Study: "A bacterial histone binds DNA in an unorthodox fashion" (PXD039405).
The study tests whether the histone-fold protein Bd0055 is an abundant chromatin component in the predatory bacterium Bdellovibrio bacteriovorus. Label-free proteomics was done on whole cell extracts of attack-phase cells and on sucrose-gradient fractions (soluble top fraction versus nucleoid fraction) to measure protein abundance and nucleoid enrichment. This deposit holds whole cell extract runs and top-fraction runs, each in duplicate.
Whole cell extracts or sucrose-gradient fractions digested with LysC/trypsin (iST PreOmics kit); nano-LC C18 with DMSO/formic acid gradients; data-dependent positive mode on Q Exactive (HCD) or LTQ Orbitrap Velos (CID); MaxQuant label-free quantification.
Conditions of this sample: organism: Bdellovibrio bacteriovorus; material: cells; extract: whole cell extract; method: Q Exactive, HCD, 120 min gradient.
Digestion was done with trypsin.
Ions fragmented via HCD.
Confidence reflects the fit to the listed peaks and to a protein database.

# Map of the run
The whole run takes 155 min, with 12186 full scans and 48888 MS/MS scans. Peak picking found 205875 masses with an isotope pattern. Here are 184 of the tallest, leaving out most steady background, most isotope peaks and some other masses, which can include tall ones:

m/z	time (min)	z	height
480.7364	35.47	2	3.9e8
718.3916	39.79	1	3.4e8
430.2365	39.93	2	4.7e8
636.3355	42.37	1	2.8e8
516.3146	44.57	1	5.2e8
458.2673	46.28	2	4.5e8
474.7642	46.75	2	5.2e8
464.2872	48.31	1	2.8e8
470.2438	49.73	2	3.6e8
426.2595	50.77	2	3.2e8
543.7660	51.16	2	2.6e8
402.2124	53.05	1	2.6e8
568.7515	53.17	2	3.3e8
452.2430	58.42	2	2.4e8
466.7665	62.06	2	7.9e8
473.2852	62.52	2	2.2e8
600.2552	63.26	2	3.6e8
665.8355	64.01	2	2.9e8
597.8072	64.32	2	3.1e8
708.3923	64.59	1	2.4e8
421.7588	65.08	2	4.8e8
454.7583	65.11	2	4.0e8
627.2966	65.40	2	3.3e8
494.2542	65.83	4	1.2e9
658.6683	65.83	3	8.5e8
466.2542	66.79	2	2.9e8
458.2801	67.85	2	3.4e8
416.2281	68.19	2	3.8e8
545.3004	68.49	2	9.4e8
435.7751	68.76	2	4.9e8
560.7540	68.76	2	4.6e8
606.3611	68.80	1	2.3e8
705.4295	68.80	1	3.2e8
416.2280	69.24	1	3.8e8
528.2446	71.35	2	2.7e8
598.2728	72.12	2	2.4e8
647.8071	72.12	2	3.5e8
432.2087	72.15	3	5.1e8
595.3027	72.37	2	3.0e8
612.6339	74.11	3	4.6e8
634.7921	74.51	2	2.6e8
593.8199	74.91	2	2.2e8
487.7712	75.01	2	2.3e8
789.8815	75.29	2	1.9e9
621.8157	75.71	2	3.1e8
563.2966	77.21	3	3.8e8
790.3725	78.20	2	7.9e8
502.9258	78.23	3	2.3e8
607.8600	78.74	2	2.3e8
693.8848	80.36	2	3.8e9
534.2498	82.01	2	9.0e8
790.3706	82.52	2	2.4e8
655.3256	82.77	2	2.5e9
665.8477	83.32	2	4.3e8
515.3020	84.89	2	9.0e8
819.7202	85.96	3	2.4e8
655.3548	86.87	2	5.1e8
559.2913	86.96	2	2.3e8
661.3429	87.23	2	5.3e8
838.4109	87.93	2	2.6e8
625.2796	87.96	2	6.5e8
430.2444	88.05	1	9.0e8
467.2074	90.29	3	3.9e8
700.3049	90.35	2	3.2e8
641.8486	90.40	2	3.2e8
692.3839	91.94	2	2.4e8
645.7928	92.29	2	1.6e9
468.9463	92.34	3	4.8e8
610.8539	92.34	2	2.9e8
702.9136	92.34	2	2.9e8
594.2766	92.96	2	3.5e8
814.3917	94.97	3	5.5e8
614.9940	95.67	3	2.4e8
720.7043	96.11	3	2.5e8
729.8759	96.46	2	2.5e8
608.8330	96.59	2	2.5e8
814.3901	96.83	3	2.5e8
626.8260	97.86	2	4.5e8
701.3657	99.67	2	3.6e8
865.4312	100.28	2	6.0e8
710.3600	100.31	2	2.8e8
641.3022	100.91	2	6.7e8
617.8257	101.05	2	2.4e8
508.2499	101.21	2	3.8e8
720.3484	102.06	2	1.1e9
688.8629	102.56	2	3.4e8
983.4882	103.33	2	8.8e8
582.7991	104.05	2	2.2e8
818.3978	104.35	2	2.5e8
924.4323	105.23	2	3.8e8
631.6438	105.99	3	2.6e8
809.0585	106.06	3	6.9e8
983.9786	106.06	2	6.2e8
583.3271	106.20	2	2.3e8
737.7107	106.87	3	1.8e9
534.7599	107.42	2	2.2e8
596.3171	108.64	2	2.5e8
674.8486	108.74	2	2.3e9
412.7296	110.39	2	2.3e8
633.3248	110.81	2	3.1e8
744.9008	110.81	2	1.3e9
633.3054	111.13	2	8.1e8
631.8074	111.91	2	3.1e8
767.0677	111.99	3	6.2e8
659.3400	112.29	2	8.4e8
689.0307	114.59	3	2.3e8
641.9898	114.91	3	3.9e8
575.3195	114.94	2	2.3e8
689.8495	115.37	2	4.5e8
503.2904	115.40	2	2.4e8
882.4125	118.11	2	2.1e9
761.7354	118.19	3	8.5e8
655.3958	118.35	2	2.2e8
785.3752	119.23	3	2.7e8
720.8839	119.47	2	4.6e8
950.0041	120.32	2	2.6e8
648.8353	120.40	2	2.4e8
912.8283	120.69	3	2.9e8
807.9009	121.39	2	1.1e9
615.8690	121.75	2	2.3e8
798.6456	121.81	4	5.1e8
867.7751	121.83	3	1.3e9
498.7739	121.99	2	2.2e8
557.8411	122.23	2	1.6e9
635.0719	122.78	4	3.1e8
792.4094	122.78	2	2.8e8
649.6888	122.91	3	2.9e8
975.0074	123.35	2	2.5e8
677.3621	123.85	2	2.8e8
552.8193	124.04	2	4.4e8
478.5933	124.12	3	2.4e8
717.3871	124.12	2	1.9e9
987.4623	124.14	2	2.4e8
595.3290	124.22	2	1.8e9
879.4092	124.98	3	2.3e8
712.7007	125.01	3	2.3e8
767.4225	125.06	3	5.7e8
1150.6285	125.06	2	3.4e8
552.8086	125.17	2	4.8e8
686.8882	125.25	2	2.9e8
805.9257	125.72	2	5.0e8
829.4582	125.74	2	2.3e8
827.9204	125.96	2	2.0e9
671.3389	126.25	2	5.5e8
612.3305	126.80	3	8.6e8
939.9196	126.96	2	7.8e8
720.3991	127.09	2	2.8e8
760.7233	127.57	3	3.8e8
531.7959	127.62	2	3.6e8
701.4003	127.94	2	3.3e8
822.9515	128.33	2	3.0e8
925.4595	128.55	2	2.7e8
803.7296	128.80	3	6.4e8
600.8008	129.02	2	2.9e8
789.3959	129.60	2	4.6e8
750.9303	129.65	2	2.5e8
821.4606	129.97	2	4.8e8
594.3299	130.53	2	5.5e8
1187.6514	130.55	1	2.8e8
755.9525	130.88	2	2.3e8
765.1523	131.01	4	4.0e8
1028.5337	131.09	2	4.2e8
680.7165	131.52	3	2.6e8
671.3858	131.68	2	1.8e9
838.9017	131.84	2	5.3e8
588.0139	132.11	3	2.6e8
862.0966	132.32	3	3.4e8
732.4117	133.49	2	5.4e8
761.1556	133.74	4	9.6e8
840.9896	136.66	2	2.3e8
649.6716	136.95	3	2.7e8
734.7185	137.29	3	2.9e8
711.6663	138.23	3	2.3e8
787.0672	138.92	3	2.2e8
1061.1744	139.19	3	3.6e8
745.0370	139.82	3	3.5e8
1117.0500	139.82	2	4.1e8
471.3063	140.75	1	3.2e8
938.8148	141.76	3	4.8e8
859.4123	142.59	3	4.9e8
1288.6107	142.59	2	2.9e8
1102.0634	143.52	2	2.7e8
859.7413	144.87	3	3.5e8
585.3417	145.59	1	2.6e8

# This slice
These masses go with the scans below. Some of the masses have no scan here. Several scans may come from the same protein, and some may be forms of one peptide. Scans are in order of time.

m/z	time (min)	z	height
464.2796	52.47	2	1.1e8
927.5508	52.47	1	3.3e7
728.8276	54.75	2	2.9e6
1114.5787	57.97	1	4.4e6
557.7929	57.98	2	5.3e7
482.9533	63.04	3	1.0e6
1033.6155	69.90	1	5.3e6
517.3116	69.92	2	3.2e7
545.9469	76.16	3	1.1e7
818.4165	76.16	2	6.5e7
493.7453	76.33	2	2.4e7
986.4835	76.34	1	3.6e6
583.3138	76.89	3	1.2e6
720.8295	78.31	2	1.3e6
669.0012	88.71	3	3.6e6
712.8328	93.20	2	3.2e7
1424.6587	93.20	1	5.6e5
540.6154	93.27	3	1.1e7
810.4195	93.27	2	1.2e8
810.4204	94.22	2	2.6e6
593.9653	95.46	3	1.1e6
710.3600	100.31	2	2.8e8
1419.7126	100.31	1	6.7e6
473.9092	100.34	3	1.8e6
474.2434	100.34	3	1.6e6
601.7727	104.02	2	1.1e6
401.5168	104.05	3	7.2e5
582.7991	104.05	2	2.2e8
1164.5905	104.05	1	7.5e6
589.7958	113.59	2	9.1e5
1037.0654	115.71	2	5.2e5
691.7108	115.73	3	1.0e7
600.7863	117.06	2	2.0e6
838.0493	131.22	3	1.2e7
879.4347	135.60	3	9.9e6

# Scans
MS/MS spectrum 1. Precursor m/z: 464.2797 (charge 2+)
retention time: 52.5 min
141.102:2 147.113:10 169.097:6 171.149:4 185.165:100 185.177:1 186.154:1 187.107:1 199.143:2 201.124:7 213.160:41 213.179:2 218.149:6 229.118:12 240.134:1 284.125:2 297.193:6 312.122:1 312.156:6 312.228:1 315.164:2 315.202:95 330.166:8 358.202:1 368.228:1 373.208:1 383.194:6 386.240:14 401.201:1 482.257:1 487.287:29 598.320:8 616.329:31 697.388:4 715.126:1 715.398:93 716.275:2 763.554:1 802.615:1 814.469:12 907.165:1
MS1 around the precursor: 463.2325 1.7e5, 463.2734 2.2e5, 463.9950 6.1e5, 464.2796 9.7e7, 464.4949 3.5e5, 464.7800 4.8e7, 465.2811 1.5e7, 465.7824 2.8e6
Peak labels:
| m/z | ion |
|---|---|
| 147.113 | y1 +K |
| 218.149 | y2 +A |
| 315.202 | y3 +P |
| 386.240 | y4 +A |
| 487.287 | y5 +T |
| 616.329 | y6 +E |
| 715.398 | y7 +V |
| 358.202 | y7²⁺ |
| 814.469 | y8 +V |
| 213.160 | b2 +LV |
| 312.228 | b3 +V |
| 201.124 | y2-NH3 |
| 297.193 | y3-H2O |
| 368.228 | y4-H2O |
| 598.320 | y6-H2O |
| 697.388 | y7-H2O |
| 185.165 | a2 |
| 141.102 | internal-AP-CO |
| 169.097 | internal-AP |
| 171.149 | internal-VV-CO |
| 199.143 | internal-VV |
| 229.118 | internal-VE |
| 240.134 | internal-APA |
| 312.156 | internal-VET-H2O |
| 330.166 | internal-VET |
| 401.201 | internal-VETA |
Candidate peptides:
* LVVETAPAK [99%]
Source protein: Large ribosomal subunit protein uL1 (rplA, Q6MJ04)

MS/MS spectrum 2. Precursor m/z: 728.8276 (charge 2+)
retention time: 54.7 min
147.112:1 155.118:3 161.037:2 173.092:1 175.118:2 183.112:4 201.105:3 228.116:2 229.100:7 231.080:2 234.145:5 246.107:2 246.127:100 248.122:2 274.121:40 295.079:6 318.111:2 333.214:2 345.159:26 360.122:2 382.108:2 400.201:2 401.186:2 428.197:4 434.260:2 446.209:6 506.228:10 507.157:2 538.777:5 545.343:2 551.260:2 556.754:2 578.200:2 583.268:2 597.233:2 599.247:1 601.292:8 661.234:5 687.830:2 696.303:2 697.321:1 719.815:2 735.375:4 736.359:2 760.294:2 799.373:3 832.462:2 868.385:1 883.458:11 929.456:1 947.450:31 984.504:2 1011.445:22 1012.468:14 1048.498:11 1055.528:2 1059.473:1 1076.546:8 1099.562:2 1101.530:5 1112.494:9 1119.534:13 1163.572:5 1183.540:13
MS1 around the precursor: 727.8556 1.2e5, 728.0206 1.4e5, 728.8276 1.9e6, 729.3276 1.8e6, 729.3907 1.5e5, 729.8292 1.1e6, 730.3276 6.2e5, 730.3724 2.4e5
Peak labels:
| m/z | ion |
|---|---|
| 147.112 | y1 +K |
| 234.145 | y2 +S |
| 333.214 | y3 +V |
| 434.260 | y4 +T |
| 799.373 | y7 +M[+15.9949]M[+15.9949]A |
| 1011.445 | y9 +PD |
| 506.228 | y9²⁺ |
| 1112.494 | y10 +T |
| 556.754 | y10²⁺ |
| 1183.540 | y11 +A |
| 274.121 | b2 +C[+57.0215]I |
| 345.159 | b3 +A |
| 446.209 | b4 +T |
| 735.375 | y7-CH4SO |
| 947.450 | y9-CH4SO |
| 1048.498 | y10-CH4SO |
| 1119.534 | y11-CH4SO |
| 583.268 | y11-H2O²⁺ |
| 428.197 | b4-H2O |
| 246.127 | a2 |
| 719.815 | p-H2O²⁺ |
| 173.092 | internal-AT |
| 295.079 | internal-M[+15.9949]M[+15.9949] |
| 360.122 | internal-PDM[+15.9949] |
| 507.157 | internal-PDM[+15.9949]M[+15.9949] |
Candidate peptides:
* C[+57.0215]IATPDM[+15.9949]M[+15.9949]ATVSK [99%]
Source protein: Large ribosomal subunit protein uL1 (rplA, Q6MJ04)

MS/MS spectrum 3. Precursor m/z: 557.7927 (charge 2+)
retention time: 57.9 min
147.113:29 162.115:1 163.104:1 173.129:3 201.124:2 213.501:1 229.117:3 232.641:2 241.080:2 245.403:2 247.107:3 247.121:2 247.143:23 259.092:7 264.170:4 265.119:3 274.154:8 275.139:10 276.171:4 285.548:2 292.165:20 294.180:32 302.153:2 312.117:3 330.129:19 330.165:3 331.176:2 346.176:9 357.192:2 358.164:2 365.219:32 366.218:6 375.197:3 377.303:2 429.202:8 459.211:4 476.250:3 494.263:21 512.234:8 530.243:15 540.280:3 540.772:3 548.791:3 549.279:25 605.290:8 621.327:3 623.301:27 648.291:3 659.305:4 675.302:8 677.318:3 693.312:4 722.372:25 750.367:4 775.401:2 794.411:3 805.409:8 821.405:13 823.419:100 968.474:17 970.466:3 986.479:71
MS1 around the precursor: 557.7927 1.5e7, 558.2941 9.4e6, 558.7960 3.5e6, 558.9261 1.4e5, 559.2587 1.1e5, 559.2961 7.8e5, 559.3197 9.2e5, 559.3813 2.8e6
Peak labels:
| m/z | ion |
|---|---|
| 147.113 | y1 +K |
| 294.180 | y2 +F |
| 365.219 | y3 +A |
| 494.263 | y4 +E |
| 623.301 | y5 +E |
| 722.372 | y6 +V |
| 823.419 | y7 +T |
| 986.479 | y8 +Y |
| 292.165 | b2 +KY |
| 621.327 | b5 +TVE |
| 750.367 | b6 +E |
| 821.405 | b7 +A |
| 968.474 | b8 +F |
| 276.171 | y2-H2O |
| 476.250 | y4-H2O |
| 605.290 | y5-H2O |
| 805.409 | y7-H2O |
| 274.154 | b2-H2O |
| 275.139 | b2-NH3 |
| 375.197 | b3-H2O |
| 264.170 | a2 |
| 548.791 | p-H2O²⁺ |
| 549.279 | p-NH3²⁺ |
| 173.129 | internal-TV-CO |
| 201.124 | internal-TV |
| 229.117 | internal-VE |
| 241.080 | internal-EE-H2O |
| 247.107 | internal-YT-H2O |
| 259.092 | internal-EE |
| 265.119 | internal-YT |
| 312.117 | internal-EEA-H2O |
| 330.129 | internal-EEA |
| 330.165 | internal-TVE |
| 459.211 | internal-TVEE |
Candidate peptides:
* KYTVEEAFK [99%]
Source protein: Large ribosomal subunit protein uL1 (rplA, Q6MJ04)

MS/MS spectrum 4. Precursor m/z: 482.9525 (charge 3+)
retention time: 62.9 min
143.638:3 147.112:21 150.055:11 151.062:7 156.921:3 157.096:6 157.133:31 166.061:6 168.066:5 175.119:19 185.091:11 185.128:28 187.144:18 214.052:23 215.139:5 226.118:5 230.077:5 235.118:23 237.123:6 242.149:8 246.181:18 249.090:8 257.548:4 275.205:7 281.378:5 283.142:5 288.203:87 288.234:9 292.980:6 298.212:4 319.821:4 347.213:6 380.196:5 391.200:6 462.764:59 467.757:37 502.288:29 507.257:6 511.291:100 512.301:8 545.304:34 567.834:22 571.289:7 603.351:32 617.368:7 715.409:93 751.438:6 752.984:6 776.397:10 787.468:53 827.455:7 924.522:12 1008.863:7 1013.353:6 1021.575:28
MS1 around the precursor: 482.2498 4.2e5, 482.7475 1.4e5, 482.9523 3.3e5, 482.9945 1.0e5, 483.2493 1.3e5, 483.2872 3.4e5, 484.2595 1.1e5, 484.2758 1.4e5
Peak labels:
| m/z | ion |
|---|---|
| 147.112 | y1 +K |
| 246.181 | y2 +V |
| 787.468 | y7 |
| 924.522 | y8 +H |
| 462.764 | y8²⁺ |
| 1021.575 | y9 +P |
| 511.291 | y9²⁺ |
| 567.834 | y10²⁺ +L |
| 603.351 | y11²⁺ +A |
| 242.149 | b3 +GAI |
| 502.288 | y9-H2O²⁺ |
| 298.212 | internal-IAL |
Candidate peptides:
* GAIALPHGLGK[+57.0215]EVK [70%]
Source protein: Large ribosomal subunit protein uL1 (rplA, Q6MJ04), if the peptide is right

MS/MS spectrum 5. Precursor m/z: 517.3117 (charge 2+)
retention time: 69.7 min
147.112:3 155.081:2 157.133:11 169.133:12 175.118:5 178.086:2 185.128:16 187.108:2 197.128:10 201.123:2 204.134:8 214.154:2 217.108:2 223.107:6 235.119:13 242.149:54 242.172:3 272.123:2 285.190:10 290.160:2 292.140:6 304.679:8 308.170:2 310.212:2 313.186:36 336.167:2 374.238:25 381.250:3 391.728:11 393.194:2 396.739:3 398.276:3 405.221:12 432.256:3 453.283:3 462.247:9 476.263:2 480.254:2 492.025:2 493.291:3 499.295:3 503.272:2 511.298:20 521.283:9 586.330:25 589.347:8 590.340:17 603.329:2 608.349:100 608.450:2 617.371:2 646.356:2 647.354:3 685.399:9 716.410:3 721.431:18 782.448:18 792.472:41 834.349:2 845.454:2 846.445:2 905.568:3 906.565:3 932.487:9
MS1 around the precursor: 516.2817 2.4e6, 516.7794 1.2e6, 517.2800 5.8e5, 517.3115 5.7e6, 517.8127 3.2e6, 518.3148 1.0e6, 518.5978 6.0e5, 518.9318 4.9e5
Peak labels:
| m/z | ion |
|---|---|
| 147.112 | y1 +K |
| 204.134 | y2 +G |
| 374.238 | y4 +GL |
| 511.298 | y5 +H |
| 608.349 | y6 +P |
| 304.679 | y6²⁺ |
| 721.431 | y7 +L |
| 792.472 | y8 +A |
| 396.739 | y8²⁺ |
| 453.283 | y9²⁺ +I |
| 242.149 | b3 +GAI |
| 313.186 | b4 +A |
| 187.108 | y2-NH3 |
| 214.154 | a3 |
| 285.190 | a4 |
| 157.133 | internal-AI-CO |
| 185.128 | internal-AI |
| 235.119 | internal-PH |
| 292.140 | internal-PHG |
| 308.170 | internal-HGL |
| 405.221 | internal-LPHG |
| 462.247 | internal-PHGLG |
Candidate peptides:
* GAIALPHGLGK [99%]
Source protein: Large ribosomal subunit protein uL1 (rplA, Q6MJ04)

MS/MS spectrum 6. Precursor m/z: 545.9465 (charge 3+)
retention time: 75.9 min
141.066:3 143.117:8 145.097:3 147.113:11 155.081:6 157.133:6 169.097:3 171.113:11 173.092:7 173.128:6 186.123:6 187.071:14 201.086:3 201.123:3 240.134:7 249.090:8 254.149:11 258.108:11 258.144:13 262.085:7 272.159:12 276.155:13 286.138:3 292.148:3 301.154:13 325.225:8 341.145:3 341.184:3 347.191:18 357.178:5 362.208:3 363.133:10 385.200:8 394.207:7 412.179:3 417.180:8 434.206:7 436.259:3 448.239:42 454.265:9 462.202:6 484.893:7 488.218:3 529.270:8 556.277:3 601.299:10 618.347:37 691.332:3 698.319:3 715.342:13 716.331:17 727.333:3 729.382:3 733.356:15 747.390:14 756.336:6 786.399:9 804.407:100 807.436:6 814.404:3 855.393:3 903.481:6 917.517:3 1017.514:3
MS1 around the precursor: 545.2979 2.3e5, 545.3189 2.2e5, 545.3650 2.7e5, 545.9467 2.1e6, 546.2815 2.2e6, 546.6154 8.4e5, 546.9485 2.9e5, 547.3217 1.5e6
Peak labels:
| m/z | ion |
|---|---|
| 147.113 | y1 +K |
| 276.155 | y2 +E |
| 347.191 | y3 +A |
| 448.239 | y4 +T |
| 618.347 | y6 +AV |
| 747.390 | y7 +E |
| 804.407 | y8 +G |
| 903.481 | y9 +V |
| 1017.514 | y10 +N |
| 171.113 | b2 +IG |
| 272.159 | b3 +T |
| 733.356 | b7 |
| 258.144 | y2-H2O |
| 729.382 | y7-H2O |
| 786.399 | y8-H2O |
| 254.149 | b3-H2O |
| 454.265 | b5-H2O |
| 601.299 | b6-H2O |
| 715.342 | b7-H2O |
| 716.331 | b7-NH3 |
| 814.404 | b8-H2O |
| 143.117 | a2 |
| 145.097 | internal-TA-CO |
| 155.081 | internal-TA-H2O |
| 173.092 | internal-TA |
| 173.128 | internal-TV-CO |
| 187.071 | internal-GE |
| 201.086 | internal-EA |
| 201.123 | internal-TV |
| 249.090 | internal-TM[+15.9949] |
| 258.108 | internal-GEA |
| 262.085 | internal-M[+15.9949]N |
| 286.138 | internal-VGE |
| 357.178 | internal-VGEA |
| 363.133 | internal-TM[+15.9949]N |
| 462.202 | internal-VTM[+15.9949]N |
Candidate peptides:
* IGTVTM[+15.9949]NVGEAVTAEK [99%]
Source protein: Large ribosomal subunit protein uL1 (rplA, Q6MJ04)

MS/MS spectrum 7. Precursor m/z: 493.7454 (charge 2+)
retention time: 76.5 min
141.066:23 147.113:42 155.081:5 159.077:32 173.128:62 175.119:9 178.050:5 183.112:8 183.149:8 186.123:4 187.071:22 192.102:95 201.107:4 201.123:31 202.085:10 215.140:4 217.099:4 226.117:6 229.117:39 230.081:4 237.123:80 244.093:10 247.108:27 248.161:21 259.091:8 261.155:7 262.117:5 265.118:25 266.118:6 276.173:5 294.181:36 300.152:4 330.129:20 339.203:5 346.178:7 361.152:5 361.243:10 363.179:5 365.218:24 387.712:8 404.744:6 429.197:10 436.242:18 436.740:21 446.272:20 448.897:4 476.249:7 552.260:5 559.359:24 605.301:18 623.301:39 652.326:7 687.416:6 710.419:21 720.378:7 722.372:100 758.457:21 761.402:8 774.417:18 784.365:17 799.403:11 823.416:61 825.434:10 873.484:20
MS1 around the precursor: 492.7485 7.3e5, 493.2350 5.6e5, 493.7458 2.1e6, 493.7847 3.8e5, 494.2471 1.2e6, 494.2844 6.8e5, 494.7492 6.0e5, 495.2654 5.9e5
Relative to scan 3, the neutral mass is about 128.09 Da lighter. Recurring here: that scan's y1, y2, y3, y5, y6 and y7.
Peak labels:
| m/z | ion |
|---|---|
| 147.113 | y1 +K |
| 294.181 | y2 +F |
| 365.218 | y3 +A |
| 623.301 | y5 +EE |
| 722.372 | y6 +V |
| 823.416 | y7 +T |
| 265.118 | b2 +YT |
| 276.173 | y2-H2O |
| 476.249 | y4-H2O |
| 247.108 | b2-H2O |
| 346.178 | b3-H2O |
| 237.123 | a2 |
| 330.129 | internal-EEA |
| 429.197 | internal-VEEA |
Candidate peptides:
* YTVEEAFK [99%]
Source protein: Large ribosomal subunit protein uL1 (rplA, Q6MJ04)

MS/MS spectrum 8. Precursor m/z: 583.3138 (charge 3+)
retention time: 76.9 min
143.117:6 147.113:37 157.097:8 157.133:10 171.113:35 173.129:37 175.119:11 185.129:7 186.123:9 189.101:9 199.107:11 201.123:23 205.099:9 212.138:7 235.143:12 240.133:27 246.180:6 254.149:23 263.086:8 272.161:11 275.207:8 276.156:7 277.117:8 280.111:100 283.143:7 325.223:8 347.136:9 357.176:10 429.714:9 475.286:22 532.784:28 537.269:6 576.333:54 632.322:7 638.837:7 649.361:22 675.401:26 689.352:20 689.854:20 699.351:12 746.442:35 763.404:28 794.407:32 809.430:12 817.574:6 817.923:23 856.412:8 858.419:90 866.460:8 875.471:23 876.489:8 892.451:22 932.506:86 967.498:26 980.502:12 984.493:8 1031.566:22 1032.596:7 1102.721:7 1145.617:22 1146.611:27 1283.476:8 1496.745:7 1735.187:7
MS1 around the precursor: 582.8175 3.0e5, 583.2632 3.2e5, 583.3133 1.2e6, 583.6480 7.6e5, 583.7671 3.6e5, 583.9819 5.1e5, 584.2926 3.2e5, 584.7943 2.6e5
Relative to scan 6, the neutral mass is about 112.10 Da heavier. Recurring here: scan 6's b2, b3 and y1.
Peak labels:
| m/z | ion |
|---|---|
| 147.113 | y1 +K |
| 275.207 | y2 +K |
| 475.286 | y4 +AE |
| 576.333 | y5 +T |
| 675.401 | y6 +V |
| 746.442 | y7 +A |
| 875.471 | y8 +E |
| 932.506 | y9 +G |
| 1031.566 | y10 +V |
| 1145.617 | y11 +N |
| 638.837 | y12²⁺ +M |
| 689.352 | y13²⁺ +T |
| 817.923 | y16²⁺ +GTV |
| 171.113 | b2 +IG |
| 272.161 | b3 +T |
| 254.149 | b3-H2O |
| 699.351 | b7-H2O |
| 856.412 | b9-NH3 |
| 984.493 | b10-H2O |
| 143.117 | a2 |
| 347.136 | internal-TMN |
| 357.176 | internal-VGEA |
| 689.854 | y13²⁺+i |
| 1146.611 | y11+i |
Candidate peptides:
* IGTVTMNVGEAVTAEKK [99%]
Source protein: Large ribosomal subunit protein uL1 (rplA, Q6MJ04)

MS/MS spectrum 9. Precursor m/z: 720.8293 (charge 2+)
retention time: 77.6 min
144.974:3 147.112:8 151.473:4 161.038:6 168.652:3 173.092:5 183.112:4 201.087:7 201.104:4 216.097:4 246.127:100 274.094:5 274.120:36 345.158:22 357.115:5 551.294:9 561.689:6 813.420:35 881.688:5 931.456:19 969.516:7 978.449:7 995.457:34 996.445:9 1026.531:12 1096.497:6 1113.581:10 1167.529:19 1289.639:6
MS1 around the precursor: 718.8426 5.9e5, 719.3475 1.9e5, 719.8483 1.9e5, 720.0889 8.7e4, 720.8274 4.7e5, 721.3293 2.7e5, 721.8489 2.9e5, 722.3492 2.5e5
Peak labels:
| m/z | ion |
|---|---|
| 147.112 | y1 +K |
| 995.457 | y9 |
| 1096.497 | y10 +T |
| 1167.529 | y11 +A |
| 274.120 | b2 +C[+57.0215]I |
| 345.158 | b3 +A |
| 931.456 | y9-CH4SO |
| 246.127 | a2 |
| 173.092 | internal-AT |
Candidate peptides:
* C[+57.0215]IATPDMM[+15.9949]ATVSK [45%]
* C[+57.0215]IATPDM[+15.9949]MATVSK [45%]
Source protein: Large ribosomal subunit protein uL1 (rplA, Q6MJ04)

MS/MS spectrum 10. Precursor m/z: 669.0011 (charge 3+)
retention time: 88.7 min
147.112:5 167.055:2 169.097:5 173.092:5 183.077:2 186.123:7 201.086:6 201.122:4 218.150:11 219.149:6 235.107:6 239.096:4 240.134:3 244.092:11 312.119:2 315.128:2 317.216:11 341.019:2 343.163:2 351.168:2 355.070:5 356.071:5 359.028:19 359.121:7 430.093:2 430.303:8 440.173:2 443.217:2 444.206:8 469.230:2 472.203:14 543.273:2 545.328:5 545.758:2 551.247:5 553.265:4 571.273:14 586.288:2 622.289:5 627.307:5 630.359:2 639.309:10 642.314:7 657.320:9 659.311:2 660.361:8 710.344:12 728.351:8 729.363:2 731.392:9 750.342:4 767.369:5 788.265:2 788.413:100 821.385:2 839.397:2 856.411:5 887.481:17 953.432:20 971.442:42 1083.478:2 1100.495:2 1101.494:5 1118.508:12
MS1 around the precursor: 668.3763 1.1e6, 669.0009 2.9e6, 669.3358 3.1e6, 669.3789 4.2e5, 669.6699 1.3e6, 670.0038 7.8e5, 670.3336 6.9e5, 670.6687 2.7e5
Peak labels:
| m/z | ion |
|---|---|
| 147.112 | y1 +K |
| 218.150 | y2 +A |
| 317.216 | y3 +V |
| 430.303 | y4 +L |
| 545.328 | y5 +D |
| 660.361 | y6 +D |
| 731.392 | y7 +A |
| 788.413 | y8 +G |
| 887.481 | y9 +V |
| 201.086 | b2 +EA |
| 586.288 | b5 +EAK[+57.0215] |
| 657.320 | b6 +A |
| 728.351 | b7 +A |
| 856.411 | b9 +GA |
| 971.442 | b10 +D |
| 1118.508 | b11 +F |
| 201.122 | y2-NH3 |
| 183.077 | b2-H2O |
| 312.119 | b3-H2O |
| 639.309 | b6-H2O |
| 710.344 | b7-H2O |
| 767.369 | b8-H2O |
| 953.432 | b10-H2O |
| 1100.495 | b11-H2O |
| 551.247 | b11-NH3²⁺ |
| 173.092 | a2 |
| 244.092 | internal-GAD |
| 315.128 | internal-AGAD |
| 343.163 | internal-VGAD |
| 359.121 | internal-GADD |
Candidate peptides:
* EAEAK[+57.0215]AAGADFVGADDLVAK [65%]
Source protein: Large ribosomal subunit protein uL1 (rplA, Q6MJ04), if the peptide is right

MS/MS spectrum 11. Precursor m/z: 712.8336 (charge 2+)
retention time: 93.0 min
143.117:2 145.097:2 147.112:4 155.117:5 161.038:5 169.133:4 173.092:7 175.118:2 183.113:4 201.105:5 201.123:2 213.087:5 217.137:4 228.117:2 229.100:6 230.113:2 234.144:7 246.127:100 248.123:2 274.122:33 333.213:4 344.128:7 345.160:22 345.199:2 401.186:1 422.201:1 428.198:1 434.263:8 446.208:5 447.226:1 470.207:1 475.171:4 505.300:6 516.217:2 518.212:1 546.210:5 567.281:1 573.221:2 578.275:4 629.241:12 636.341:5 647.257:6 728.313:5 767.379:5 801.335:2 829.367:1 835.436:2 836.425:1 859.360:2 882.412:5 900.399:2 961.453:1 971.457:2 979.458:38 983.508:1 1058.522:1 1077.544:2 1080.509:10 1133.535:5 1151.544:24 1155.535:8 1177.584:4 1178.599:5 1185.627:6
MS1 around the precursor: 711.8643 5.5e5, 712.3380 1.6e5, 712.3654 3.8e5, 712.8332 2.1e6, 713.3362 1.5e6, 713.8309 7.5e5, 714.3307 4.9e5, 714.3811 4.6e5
Against scan 2, the neutral mass is about 31.99 Da lighter. Recurring here: that scan's b2, b3, b4, y1, y2, y3 and y4. Moved by the same mass: that scan's y7 to 767.379, y9 to 979.458, y10 to 1080.509, y11 to 1151.544.
Peak labels:
| m/z | ion |
|---|---|
| 147.112 | y1 +K |
| 234.144 | y2 +S |
| 333.213 | y3 +V |
| 434.263 | y4 +T |
| 505.300 | y5 +A |
| 636.341 | y6 +M |
| 767.379 | y7 +M |
| 882.412 | y8 +D |
| 979.458 | y9 +P |
| 1080.509 | y10 +T |
| 1151.544 | y11 +A |
| 274.122 | b2 +C[+57.0215]I |
| 345.160 | b3 +A |
| 446.208 | b4 +T |
| 961.453 | y9-H2O |
| 1133.535 | y11-H2O |
| 428.198 | b4-H2O |
| 246.127 | a2 |
| 145.097 | internal-AT-CO |
| 173.092 | internal-AT |
| 183.113 | internal-TV-H2O |
| 201.123 | internal-TV |
| 213.087 | internal-PD |
| 344.128 | internal-PDM |
| 475.171 | internal-PDMM |
| 546.210 | internal-PDMMA |
| 647.257 | internal-PDMMAT |
Candidate peptides:
* C[+57.0215]IATPDMMATVSK [99%]
Source protein: Large ribosomal subunit protein uL1 (rplA, Q6MJ04)

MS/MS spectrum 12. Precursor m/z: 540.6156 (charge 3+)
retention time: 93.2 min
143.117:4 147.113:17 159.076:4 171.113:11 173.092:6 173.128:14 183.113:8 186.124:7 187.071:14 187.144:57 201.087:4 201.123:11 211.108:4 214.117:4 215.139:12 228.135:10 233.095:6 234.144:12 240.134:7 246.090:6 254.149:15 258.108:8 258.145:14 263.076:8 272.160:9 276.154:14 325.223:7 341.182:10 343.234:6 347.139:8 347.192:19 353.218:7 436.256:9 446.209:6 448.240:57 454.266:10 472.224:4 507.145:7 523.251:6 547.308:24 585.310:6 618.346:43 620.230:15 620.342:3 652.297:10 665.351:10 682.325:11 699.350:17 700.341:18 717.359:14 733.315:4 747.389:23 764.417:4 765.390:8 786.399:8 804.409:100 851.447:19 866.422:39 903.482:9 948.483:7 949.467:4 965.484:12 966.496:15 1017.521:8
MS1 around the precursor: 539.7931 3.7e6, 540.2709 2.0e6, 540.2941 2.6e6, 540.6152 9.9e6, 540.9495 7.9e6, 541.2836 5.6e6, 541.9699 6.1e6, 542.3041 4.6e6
Compared with scan 6, this peptide measures about 15.99 Da lighter. Shared peaks include that scan's y2, y3, y4, y6, y7, y8, y9 and y10. Shifted by that mass: that scan's b7 to 717.359.
Peak labels:
| m/z | ion |
|---|---|
| 147.113 | y1 +K |
| 276.154 | y2 +E |
| 347.192 | y3 +A |
| 448.240 | y4 +T |
| 547.308 | y5 +V |
| 618.346 | y6 +A |
| 747.389 | y7 +E |
| 804.409 | y8 +G |
| 903.482 | y9 +V |
| 1017.521 | y10 +N |
| 171.113 | b2 +IG |
| 272.160 | b3 +T |
| 717.359 | b7 |
| 258.145 | y2-H2O |
| 786.399 | y8-H2O |
| 254.149 | b3-H2O |
| 353.218 | b4-H2O |
| 454.266 | b5-H2O |
| 585.310 | b6-H2O |
| 699.350 | b7-H2O |
| 143.117 | a2 |
| 159.076 | internal-GT |
| 173.092 | internal-TA |
| 173.128 | internal-TV-CO |
| 183.113 | internal-TV-H2O |
| 186.124 | internal-NV-CO |
| 187.071 | internal-GE |
| 201.087 | internal-EA |
| 201.123 | internal-TV |
| 214.117 | internal-NV |
| 233.095 | internal-TM |
| 246.090 | internal-MN |
| 258.108 | internal-GEA |
| 347.139 | internal-TMN |
| 446.209 | internal-VTMN |
Candidate peptides:
* IGTVTMNVGEAVTAEK [99%]
Source protein: Large ribosomal subunit protein uL1 (rplA, Q6MJ04)

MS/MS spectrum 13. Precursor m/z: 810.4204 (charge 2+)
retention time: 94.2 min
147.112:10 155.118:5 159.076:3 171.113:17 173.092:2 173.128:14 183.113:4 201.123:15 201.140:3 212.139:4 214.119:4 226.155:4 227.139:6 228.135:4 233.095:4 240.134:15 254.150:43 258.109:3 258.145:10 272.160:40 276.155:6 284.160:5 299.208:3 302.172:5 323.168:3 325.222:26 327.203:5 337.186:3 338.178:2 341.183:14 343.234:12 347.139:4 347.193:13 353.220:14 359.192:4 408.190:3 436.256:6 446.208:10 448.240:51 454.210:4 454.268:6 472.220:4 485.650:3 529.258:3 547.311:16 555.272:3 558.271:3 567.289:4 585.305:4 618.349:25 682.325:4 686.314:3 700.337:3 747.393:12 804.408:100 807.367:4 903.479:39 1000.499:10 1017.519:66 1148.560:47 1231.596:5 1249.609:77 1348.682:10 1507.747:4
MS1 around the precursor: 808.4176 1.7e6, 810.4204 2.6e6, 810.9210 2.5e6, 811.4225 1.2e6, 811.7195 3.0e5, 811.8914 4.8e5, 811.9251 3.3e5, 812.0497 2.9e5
The same neutral mass as scan 12, at another charge. Shared peaks include scan 12's y3, y4, y5, y6, y7, y8, y9 and y10.
Peak labels:
| m/z | ion |
|---|---|
| 147.112 | y1 +K |
| 276.155 | y2 +E |
| 347.193 | y3 +A |
| 448.240 | y4 +T |
| 547.311 | y5 +V |
| 618.349 | y6 +A |
| 747.393 | y7 +E |
| 804.408 | y8 +G |
| 903.479 | y9 +V |
| 1017.519 | y10 +N |
| 1148.560 | y11 +M |
| 1249.609 | y12 +T |
| 1348.682 | y13 +V |
| 171.113 | b2 +IG |
| 272.160 | b3 +T |
| 258.145 | y2-H2O |
| 1000.499 | y10-NH3 |
| 1231.596 | y12-H2O |
| 254.150 | b3-H2O |
| 353.220 | b4-H2O |
| 454.268 | b5-H2O |
| 585.305 | b6-H2O |
| 700.337 | b7-NH3 |
| 159.076 | internal-GT |
| 173.092 | internal-TA |
| 173.128 | internal-TV-CO |
| 183.113 | internal-TV-H2O |
| 201.123 | internal-TV |
| 214.119 | internal-NV |
| 233.095 | internal-TM |
| 258.109 | internal-GEA |
| 284.160 | internal-TVT-H2O |
| 302.172 | internal-TVT |
| 347.139 | internal-TMN |
| 359.192 | internal-GTVT |
| 446.208 | internal-VTMN |
Candidate peptides:
* IGTVTMNVGEAVTAEK [99%]
Source protein: Large ribosomal subunit protein uL1 (rplA, Q6MJ04)

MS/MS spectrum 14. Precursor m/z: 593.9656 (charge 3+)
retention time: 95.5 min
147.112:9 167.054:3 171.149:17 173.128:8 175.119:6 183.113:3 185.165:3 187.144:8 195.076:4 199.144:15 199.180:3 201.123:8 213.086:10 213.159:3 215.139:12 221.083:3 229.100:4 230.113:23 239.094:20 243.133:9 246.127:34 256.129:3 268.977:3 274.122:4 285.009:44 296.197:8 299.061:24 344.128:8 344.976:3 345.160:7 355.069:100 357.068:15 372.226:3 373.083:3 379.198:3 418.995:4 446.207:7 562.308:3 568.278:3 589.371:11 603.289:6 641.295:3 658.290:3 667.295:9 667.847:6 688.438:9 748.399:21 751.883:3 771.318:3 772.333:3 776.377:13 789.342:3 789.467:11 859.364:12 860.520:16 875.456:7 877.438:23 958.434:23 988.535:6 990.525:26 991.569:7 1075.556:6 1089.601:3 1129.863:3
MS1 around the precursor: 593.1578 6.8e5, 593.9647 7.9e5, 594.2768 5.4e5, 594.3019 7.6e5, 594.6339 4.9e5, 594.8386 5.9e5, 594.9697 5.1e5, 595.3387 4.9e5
Compared with scan 11, this peptide measures about 355.22 Da heavier. Recurring here: that scan's b2, b3, b4 and y1. Moved by the same mass: that scan's y2 to 589.371 (y5 here), y3 to 688.438 (y6 here), y5 to 860.520 (y8 here), y6 to 991.569 (y9 here).
Peak labels:
| m/z | ion |
|---|---|
| 147.112 | y1 +K |
| 589.371 | y5 |
| 688.438 | y6 +V |
| 860.520 | y8 +AT |
| 991.569 | y9 +M |
| 667.847 | y12²⁺ +PDM |
| 274.122 | b2 +C[+57.0215]I |
| 345.160 | b3 +A |
| 446.207 | b4 +T |
| 658.290 | b6 +PD |
| 789.342 | b7 +M |
| 201.123 | y2-NH3 |
| 771.318 | b7-H2O |
| 246.127 | a2 |
Candidate peptides:
* C[+57.0215]IATPDMMATVSK[+57.0215]VAK [70%]
Source protein: Large ribosomal subunit protein uL1 (rplA, Q6MJ04), if the peptide is right

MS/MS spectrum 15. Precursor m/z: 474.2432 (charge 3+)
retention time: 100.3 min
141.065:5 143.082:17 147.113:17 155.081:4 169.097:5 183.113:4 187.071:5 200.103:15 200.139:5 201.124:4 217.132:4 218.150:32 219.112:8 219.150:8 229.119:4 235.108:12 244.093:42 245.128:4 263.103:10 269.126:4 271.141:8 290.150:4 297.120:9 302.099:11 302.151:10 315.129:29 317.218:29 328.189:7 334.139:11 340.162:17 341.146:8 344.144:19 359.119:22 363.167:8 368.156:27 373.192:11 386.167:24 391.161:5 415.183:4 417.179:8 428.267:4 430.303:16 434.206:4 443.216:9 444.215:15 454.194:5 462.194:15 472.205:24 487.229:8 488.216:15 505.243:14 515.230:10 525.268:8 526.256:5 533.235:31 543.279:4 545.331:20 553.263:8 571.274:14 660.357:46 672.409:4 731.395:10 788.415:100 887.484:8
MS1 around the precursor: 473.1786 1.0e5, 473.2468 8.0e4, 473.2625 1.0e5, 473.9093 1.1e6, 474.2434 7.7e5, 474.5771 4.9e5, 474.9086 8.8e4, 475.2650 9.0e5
Peak labels:
| m/z | ion |
|---|---|
| 147.113 | y1 +K |
| 218.150 | y2 +A |
| 317.218 | y3 +V |
| 430.303 | y4 +L |
| 545.331 | y5 +D |
| 660.357 | y6 +D |
| 731.395 | y7 +A |
| 788.415 | y8 +G |
| 887.484 | y9 +V |
| 143.082 | b2 +AA |
| 200.103 | b3 +G |
| 271.141 | b4 +A |
| 386.167 | b5 +D |
| 533.235 | b6 +F |
| 200.139 | y2-H2O |
| 201.124 | y2-NH3 |
| 368.156 | b5-H2O |
| 515.230 | b6-H2O |
| 505.243 | a6 |
| 187.071 | internal-AD |
| 229.119 | internal-DL |
| 235.108 | internal-DF-CO |
| 244.093 | internal-GAD |
| 263.103 | internal-DF |
| 302.099 | internal-ADD |
| 315.129 | internal-AGAD |
| 328.189 | internal-DLV |
| 334.139 | internal-ADF |
| 344.144 | internal-DDL |
| 359.119 | internal-GADD |
| 391.161 | internal-GADF |
| 415.183 | internal-ADDL |
| 443.216 | internal-DDLV |
Candidate peptides:
* AAGADFVGADDLVAK selected as M+1 [99%]
Source protein: Large ribosomal subunit protein uL1 (rplA, Q6MJ04)

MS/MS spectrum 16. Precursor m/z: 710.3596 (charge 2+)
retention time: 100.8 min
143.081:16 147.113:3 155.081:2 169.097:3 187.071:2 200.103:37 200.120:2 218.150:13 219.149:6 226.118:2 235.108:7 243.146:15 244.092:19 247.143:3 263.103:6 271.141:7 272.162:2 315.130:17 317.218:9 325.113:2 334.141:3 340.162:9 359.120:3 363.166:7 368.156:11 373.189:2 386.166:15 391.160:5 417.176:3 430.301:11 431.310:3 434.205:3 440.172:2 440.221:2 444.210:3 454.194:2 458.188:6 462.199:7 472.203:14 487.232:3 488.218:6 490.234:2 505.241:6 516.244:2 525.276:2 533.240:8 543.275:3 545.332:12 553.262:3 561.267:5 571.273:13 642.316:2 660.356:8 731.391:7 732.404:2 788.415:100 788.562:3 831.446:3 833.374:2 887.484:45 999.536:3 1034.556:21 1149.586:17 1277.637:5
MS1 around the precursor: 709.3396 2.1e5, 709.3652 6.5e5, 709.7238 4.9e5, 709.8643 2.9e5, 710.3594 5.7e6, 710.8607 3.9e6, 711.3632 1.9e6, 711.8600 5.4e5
Peak labels:
| m/z | ion |
|---|---|
| 147.113 | y1 +K |
| 218.150 | y2 +A |
| 317.218 | y3 +V |
| 430.301 | y4 +L |
| 545.332 | y5 +D |
| 660.356 | y6 +D |
| 731.391 | y7 +A |
| 788.415 | y8 +G |
| 887.484 | y9 +V |
| 1034.556 | y10 +F |
| 1149.586 | y11 +D |
| 1277.637 | y13 +GA |
| 143.081 | b2 +AA |
| 200.103 | b3 +G |
| 271.141 | b4 +A |
| 386.166 | b5 +D |
| 533.240 | b6 +F |
| 368.156 | b5-H2O |
| 243.146 | a4 |
| 505.241 | a6 |
| 187.071 | internal-AD |
| 219.149 | internal-FV-CO |
| 235.108 | internal-DF-CO |
| 244.092 | internal-GAD |
| 247.143 | internal-FV |
| 263.103 | internal-DF |
| 315.130 | internal-AGAD |
| 334.141 | internal-ADF |
| 359.120 | internal-GADD |
| 391.160 | internal-GADF |
Candidate peptides:
* AAGADFVGADDLVAK [99%]
Source protein: Large ribosomal subunit protein uL1 (rplA, Q6MJ04)

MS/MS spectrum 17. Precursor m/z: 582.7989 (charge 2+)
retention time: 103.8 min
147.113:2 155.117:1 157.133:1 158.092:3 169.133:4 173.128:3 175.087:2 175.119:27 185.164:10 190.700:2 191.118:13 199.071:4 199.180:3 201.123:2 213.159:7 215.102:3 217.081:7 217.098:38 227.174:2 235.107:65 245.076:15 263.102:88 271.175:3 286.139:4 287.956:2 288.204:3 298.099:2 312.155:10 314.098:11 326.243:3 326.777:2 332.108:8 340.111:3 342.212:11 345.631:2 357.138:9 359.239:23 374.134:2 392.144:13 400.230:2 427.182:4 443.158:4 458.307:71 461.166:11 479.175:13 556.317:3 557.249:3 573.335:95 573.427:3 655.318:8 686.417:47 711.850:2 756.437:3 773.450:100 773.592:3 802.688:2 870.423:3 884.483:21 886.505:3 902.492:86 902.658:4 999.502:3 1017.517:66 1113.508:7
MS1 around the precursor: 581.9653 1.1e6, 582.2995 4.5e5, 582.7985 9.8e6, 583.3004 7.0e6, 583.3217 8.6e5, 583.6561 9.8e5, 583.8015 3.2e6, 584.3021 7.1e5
Peak labels:
| m/z | ion |
|---|---|
| 175.119 | y1 +R |
| 288.204 | y2 +L |
| 359.239 | y3 +A |
| 458.307 | y4 +V |
| 573.335 | y5 +D |
| 686.417 | y6 +I |
| 773.450 | y7 +S |
| 902.492 | y8 +E |
| 1017.517 | y9 +D |
| 263.102 | b2 +FD |
| 392.144 | b3 +E |
| 479.175 | b4 +S |
| 158.092 | y1-NH3 |
| 271.175 | y2-NH3 |
| 342.212 | y3-NH3 |
| 884.483 | y8-H2O |
| 999.502 | y9-H2O |
| 374.134 | b3-H2O |
| 461.166 | b4-H2O |
| 235.107 | a2 |
| 173.128 | internal-SI-CO |
| 199.071 | internal-ES-H2O |
| 201.123 | internal-SI |
| 215.102 | internal-DV |
| 217.081 | internal-ES |
| 245.076 | internal-DE |
| 286.139 | internal-DVA |
| 314.098 | internal-DES-H2O |
| 332.108 | internal-DES |
Candidate peptides:
* FDESIDVALR [99%]
Source protein: Large ribosomal subunit protein uL1 (rplA, Q6MJ04)

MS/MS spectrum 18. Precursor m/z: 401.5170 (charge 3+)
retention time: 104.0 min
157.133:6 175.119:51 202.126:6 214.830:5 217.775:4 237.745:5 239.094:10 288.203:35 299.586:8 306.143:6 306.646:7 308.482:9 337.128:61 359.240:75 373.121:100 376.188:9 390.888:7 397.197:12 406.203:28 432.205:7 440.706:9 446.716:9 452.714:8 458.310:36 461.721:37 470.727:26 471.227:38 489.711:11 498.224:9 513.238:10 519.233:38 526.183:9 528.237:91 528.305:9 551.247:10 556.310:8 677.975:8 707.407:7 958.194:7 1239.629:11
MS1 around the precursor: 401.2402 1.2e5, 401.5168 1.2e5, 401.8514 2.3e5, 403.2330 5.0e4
Compared with scan 17, this peptide measures about 37.95 Da heavier. Shared peaks include that scan's y1, y2, y3 and y4.
Peak labels:
| m/z | ion |
|---|---|
| 175.119 | y1 +R |
| 288.203 | y2 +L |
| 359.240 | y3 +A |
| 458.310 | y4 +V |
| 306.143 | y5²⁺ +D[+37.9469] |
| 406.203 | y7²⁺ +SI |
| 470.727 | y8²⁺ +E |
| 528.237 | y9²⁺ +D |
| 397.197 | y7-H2O²⁺ |
| 461.721 | y8-H2O²⁺ |
| 519.233 | y9-H2O²⁺ |
Candidate peptides:
* FDESIDVALR with a calcium ion in place of two protons (+37.947 Da) (unlocalised) [90%]
Source protein: Large ribosomal subunit protein uL1 (rplA, Q6MJ04)

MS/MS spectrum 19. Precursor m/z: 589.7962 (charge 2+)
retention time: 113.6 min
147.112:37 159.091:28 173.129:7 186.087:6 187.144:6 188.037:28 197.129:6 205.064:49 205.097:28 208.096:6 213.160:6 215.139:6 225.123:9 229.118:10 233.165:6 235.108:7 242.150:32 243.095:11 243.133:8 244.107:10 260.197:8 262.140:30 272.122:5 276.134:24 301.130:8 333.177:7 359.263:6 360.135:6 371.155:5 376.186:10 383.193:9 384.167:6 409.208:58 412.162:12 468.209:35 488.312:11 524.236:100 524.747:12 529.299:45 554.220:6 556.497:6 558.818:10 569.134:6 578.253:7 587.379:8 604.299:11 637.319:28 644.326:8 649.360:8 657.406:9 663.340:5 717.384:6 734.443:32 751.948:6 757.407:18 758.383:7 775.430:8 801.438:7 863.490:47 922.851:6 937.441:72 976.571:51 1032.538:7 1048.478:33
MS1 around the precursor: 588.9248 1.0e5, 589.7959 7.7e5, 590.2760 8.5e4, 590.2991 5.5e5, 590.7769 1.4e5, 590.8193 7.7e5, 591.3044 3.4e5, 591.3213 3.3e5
Peak labels:
| m/z | ion |
|---|---|
| 147.112 | y1 +K |
| 262.140 | y2 +D |
| 409.208 | y3 +F |
| 524.236 | y4 +D |
| 637.319 | y5 +L |
| 937.441 | y8 +GGW |
| 242.150 | b2 +IQ |
| 1048.478 | y9-NH3 |
| 225.123 | b2-NH3 |
| 301.130 | internal-GGW |
| 376.186 | internal-LDF |
| 159.091 | imm W |
Candidate peptides:
* IQGGWLDFDK [99%]
Source protein: Large ribosomal subunit protein uL1 (rplA, Q6MJ04)

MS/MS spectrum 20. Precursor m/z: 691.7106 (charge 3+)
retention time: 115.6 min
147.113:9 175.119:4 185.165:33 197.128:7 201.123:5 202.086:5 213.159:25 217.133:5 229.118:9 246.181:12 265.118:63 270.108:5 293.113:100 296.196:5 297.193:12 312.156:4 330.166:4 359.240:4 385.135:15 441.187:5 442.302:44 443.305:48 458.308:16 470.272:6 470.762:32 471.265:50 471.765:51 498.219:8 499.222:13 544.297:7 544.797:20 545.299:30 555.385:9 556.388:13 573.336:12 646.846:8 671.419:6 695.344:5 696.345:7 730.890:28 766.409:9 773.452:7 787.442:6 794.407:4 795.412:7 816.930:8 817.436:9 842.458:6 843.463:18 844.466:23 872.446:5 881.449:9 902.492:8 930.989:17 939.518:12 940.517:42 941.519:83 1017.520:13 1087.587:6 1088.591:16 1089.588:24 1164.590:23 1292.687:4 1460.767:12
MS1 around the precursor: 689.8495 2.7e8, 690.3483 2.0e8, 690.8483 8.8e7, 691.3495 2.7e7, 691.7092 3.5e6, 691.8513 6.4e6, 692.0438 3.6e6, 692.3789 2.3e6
Compared with scan 17, the neutral mass is about 908.53 Da heavier. The peaks in common include scan 17's y1, y3, y4, y5, y7, y8 and y9.
Peak labels:
| m/z | ion |
|---|---|
| 175.119 | y1 +R |
| 359.240 | y3 +AL |
| 458.308 | y4 +V |
| 573.336 | y5 +D |
| 773.452 | y7 +SI |
| 902.492 | y8 +E |
| 1017.520 | y9 +D |
| 1164.590 | y10 +F |
| 1292.687 | y11 +K |
| 646.846 | y11²⁺ |
| 1460.767 | y13 +PA |
| 730.890 | y13²⁺ |
| 766.409 | y14²⁺ +A |
| 816.930 | y15²⁺ +T |
| 881.449 | y16²⁺ +E |
| 930.989 | y17²⁺ +V |
| 213.159 | b2 +LV |
| 872.446 | y16-H2O²⁺ |
| 185.165 | a2 |
| 297.193 | internal-PAK |
| 312.156 | internal-VET-H2O |
| 330.166 | internal-VET |
| 817.436 | y15²⁺+i |
Candidate peptides:
* LVVETAPAKFDESIDVALR [99%]
Source protein: Large ribosomal subunit protein uL1 (rplA, Q6MJ04)

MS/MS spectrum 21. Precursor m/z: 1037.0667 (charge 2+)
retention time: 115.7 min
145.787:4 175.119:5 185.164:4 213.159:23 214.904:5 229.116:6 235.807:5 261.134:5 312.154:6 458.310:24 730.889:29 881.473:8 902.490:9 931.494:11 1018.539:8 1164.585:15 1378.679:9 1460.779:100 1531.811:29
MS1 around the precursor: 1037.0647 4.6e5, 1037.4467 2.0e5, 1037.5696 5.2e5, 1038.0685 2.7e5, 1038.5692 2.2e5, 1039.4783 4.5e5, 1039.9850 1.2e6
The same neutral mass as scan 20, in a different charge state and at about the same time. The peaks in common include that scan's b2, y1, y4, y8, y10, y13 and y13²⁺.
Peak labels:
| m/z | ion |
|---|---|
| 175.119 | y1 +R |
| 458.310 | y4 +VAL |
| 902.490 | y8 |
| 1164.585 | y10 +FD |
| 1460.779 | y13 +PAK |
| 730.889 | y13²⁺ |
| 1531.811 | y14 +A |
| 213.159 | b2 +LV |
| 185.164 | a2 |
| 229.116 | internal-VE |
Candidate peptides:
* LVVETAPAKFDESIDVALR [90%]
Source protein: Large ribosomal subunit protein uL1 (rplA, Q6MJ04)

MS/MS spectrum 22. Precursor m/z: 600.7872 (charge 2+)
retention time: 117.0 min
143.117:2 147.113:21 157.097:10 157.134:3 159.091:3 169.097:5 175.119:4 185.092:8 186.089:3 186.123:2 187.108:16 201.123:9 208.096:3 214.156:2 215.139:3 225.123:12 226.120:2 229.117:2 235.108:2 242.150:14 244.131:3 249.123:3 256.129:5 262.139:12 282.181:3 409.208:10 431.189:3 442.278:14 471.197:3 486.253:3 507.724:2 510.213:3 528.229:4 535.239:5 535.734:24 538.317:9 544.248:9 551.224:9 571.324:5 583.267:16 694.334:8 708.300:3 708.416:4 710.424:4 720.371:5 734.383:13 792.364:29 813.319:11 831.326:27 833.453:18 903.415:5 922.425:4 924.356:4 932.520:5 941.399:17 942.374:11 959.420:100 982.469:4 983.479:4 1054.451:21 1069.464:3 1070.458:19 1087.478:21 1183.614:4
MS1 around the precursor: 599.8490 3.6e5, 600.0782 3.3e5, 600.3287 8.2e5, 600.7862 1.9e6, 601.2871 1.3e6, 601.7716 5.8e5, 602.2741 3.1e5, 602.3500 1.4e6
Against scan 19, the neutral mass is about 21.98 Da heavier. The peaks in common include scan 19's b2, y1, y2 and y3. Moved by the same mass: that scan's y8 to 959.420.
Peak labels:
| m/z | ion |
|---|---|
| 147.113 | y1 +K |
| 262.139 | y2 +D |
| 409.208 | y3 +F |
| 959.420 | y8 |
| 1087.478 | y9 +Q |
| 544.248 | y9²⁺ |
| 242.150 | b2 +IQ |
| 792.364 | b7 |
| 1054.451 | b9 +FD |
| 244.131 | y2-H2O |
| 1069.464 | y9-H2O |
| 1070.458 | y9-NH3 |
| 535.239 | y9-H2O²⁺ |
| 535.734 | y9-NH3²⁺ |
| 225.123 | b2-NH3 |
| 214.156 | a2 |
| 186.089 | internal-QG |
| 159.091 | imm W |
Candidate peptides:
* IQGGWLDFDK and a sodium ion in place of a proton (+21.982 Da), position not fixed by the fragments [90%]
Source protein: Large ribosomal subunit protein uL1 (rplA, Q6MJ04)

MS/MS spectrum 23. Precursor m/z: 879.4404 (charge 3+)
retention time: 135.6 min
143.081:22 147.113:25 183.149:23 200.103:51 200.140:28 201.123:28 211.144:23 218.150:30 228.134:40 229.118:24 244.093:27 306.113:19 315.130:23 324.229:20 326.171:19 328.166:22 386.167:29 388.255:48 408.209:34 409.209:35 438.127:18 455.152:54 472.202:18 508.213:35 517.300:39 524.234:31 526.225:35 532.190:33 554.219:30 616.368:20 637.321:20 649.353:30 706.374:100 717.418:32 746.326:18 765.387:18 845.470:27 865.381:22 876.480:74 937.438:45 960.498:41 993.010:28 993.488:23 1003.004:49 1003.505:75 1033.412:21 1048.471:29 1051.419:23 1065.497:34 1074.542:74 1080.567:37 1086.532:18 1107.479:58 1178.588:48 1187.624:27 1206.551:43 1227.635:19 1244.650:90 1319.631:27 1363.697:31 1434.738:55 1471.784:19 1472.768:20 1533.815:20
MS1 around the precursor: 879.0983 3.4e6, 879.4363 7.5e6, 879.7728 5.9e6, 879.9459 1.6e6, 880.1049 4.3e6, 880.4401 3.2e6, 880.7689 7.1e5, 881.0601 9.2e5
Against scan 16, this peptide measures about 1216.59 Da heavier. The peaks in common include that scan's b2, b3, b5 and y1. Shifted by that mass: scan 16's y2 to 1434.738 (y12 here), y3 to 1533.815 (y13 here).
Peak labels:
| m/z | ion |
|---|---|
| 147.113 | y1 +K |
| 409.209 | y3 +FD |
| 524.234 | y4 +D |
| 637.321 | y5 +L |
| 937.438 | y8 +GGW |
| 1065.497 | y9 +Q |
| 1178.588 | y10 +I |
| 1363.697 | y11 +K[+57.0215] |
| 1434.738 | y12 +A |
| 1533.815 | y13 +V |
| 1003.004 | y18²⁺ |
| 143.081 | b2 +AA |
| 200.103 | b3 +G |
| 386.167 | b5 +AD |
| 1048.471 | y9-NH3 |
| 228.134 | internal-VGA |
| 244.093 | internal-GAD |
| 315.130 | internal-AGAD |
| 1003.505 | y18²⁺+i |
Candidate peptides:
* AAGADFVGADDLVAK[+57.0215]IQGGWLDFDK [90%]
Source protein: Large ribosomal subunit protein uL1 (rplA, Q6MJ04)

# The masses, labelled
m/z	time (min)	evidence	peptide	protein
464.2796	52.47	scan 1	LVVETAPAK	rplA
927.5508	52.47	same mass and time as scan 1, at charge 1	LVVETAPAK	rplA
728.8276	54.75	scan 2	C[+57.0215]IATPDM[+15.9949]M[+15.9949]ATVSK	rplA
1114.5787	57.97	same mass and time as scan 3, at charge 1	KYTVEEAFK	rplA
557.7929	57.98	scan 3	KYTVEEAFK	rplA
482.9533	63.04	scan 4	GAIALPHGLGK[+57.0215]EVK (uncertain)	rplA, if the peptide is right
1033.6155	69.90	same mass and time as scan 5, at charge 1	GAIALPHGLGK	rplA
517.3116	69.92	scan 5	GAIALPHGLGK	rplA
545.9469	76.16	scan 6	IGTVTM[+15.9949]NVGEAVTAEK	rplA
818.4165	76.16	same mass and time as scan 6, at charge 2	IGTVTM[+15.9949]NVGEAVTAEK	rplA
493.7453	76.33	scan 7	YTVEEAFK	rplA
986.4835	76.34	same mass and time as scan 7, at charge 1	YTVEEAFK	rplA
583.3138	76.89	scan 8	IGTVTMNVGEAVTAEKK	rplA
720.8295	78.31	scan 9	C[+57.0215]IATPDMM[+15.9949]ATVSK (site uncertain)	rplA
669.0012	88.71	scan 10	EAEAK[+57.0215]AAGADFVGADDLVAK (uncertain)	rplA, if the peptide is right
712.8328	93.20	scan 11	C[+57.0215]IATPDMMATVSK	rplA
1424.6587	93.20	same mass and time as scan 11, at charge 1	C[+57.0215]IATPDMMATVSK	rplA
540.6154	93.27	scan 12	IGTVTMNVGEAVTAEK	rplA
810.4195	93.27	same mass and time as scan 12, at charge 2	IGTVTMNVGEAVTAEK	rplA
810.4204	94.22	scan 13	IGTVTMNVGEAVTAEK	rplA
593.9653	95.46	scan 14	C[+57.0215]IATPDMMATVSK[+57.0215]VAK (uncertain)	rplA, if the peptide is right
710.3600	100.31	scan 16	AAGADFVGADDLVAK	rplA
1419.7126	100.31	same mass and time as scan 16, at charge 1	AAGADFVGADDLVAK	rplA
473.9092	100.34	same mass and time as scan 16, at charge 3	AAGADFVGADDLVAK	rplA
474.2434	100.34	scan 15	AAGADFVGADDLVAK selected as M+1	rplA
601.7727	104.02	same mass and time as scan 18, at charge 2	FDESIDVALR, carrying a calcium ion in place of two protons (+37.947 Da) at an undetermined site	rplA
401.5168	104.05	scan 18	FDESIDVALR with a calcium ion in place of two protons (+37.947 Da) (unlocalised)	rplA
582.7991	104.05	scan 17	FDESIDVALR	rplA
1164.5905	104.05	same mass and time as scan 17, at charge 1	FDESIDVALR	rplA
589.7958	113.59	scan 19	IQGGWLDFDK	rplA
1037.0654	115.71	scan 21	LVVETAPAKFDESIDVALR	rplA
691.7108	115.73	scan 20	LVVETAPAKFDESIDVALR	rplA
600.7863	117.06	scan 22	IQGGWLDFDK and a sodium ion in place of a proton (+21.982 Da), position not fixed by the fragments	rplA
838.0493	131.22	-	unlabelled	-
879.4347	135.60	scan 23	AAGADFVGADDLVAK[+57.0215]IQGGWLDFDK	rplA

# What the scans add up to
- Scans 1, 2, 3, 5, 6, 7, 8, 9, 11, 12, 13, 15, 16, 17, 18, 19, 20, 21, 22 and 23: 12 peptides of Large ribosomal subunit protein uL1 (rplA, Q6MJ04). These scans cover residues 18-45, 59-69, 87-124 and 140-156 of its 234 residues. Scans 4, 10 and 14 may belong here too.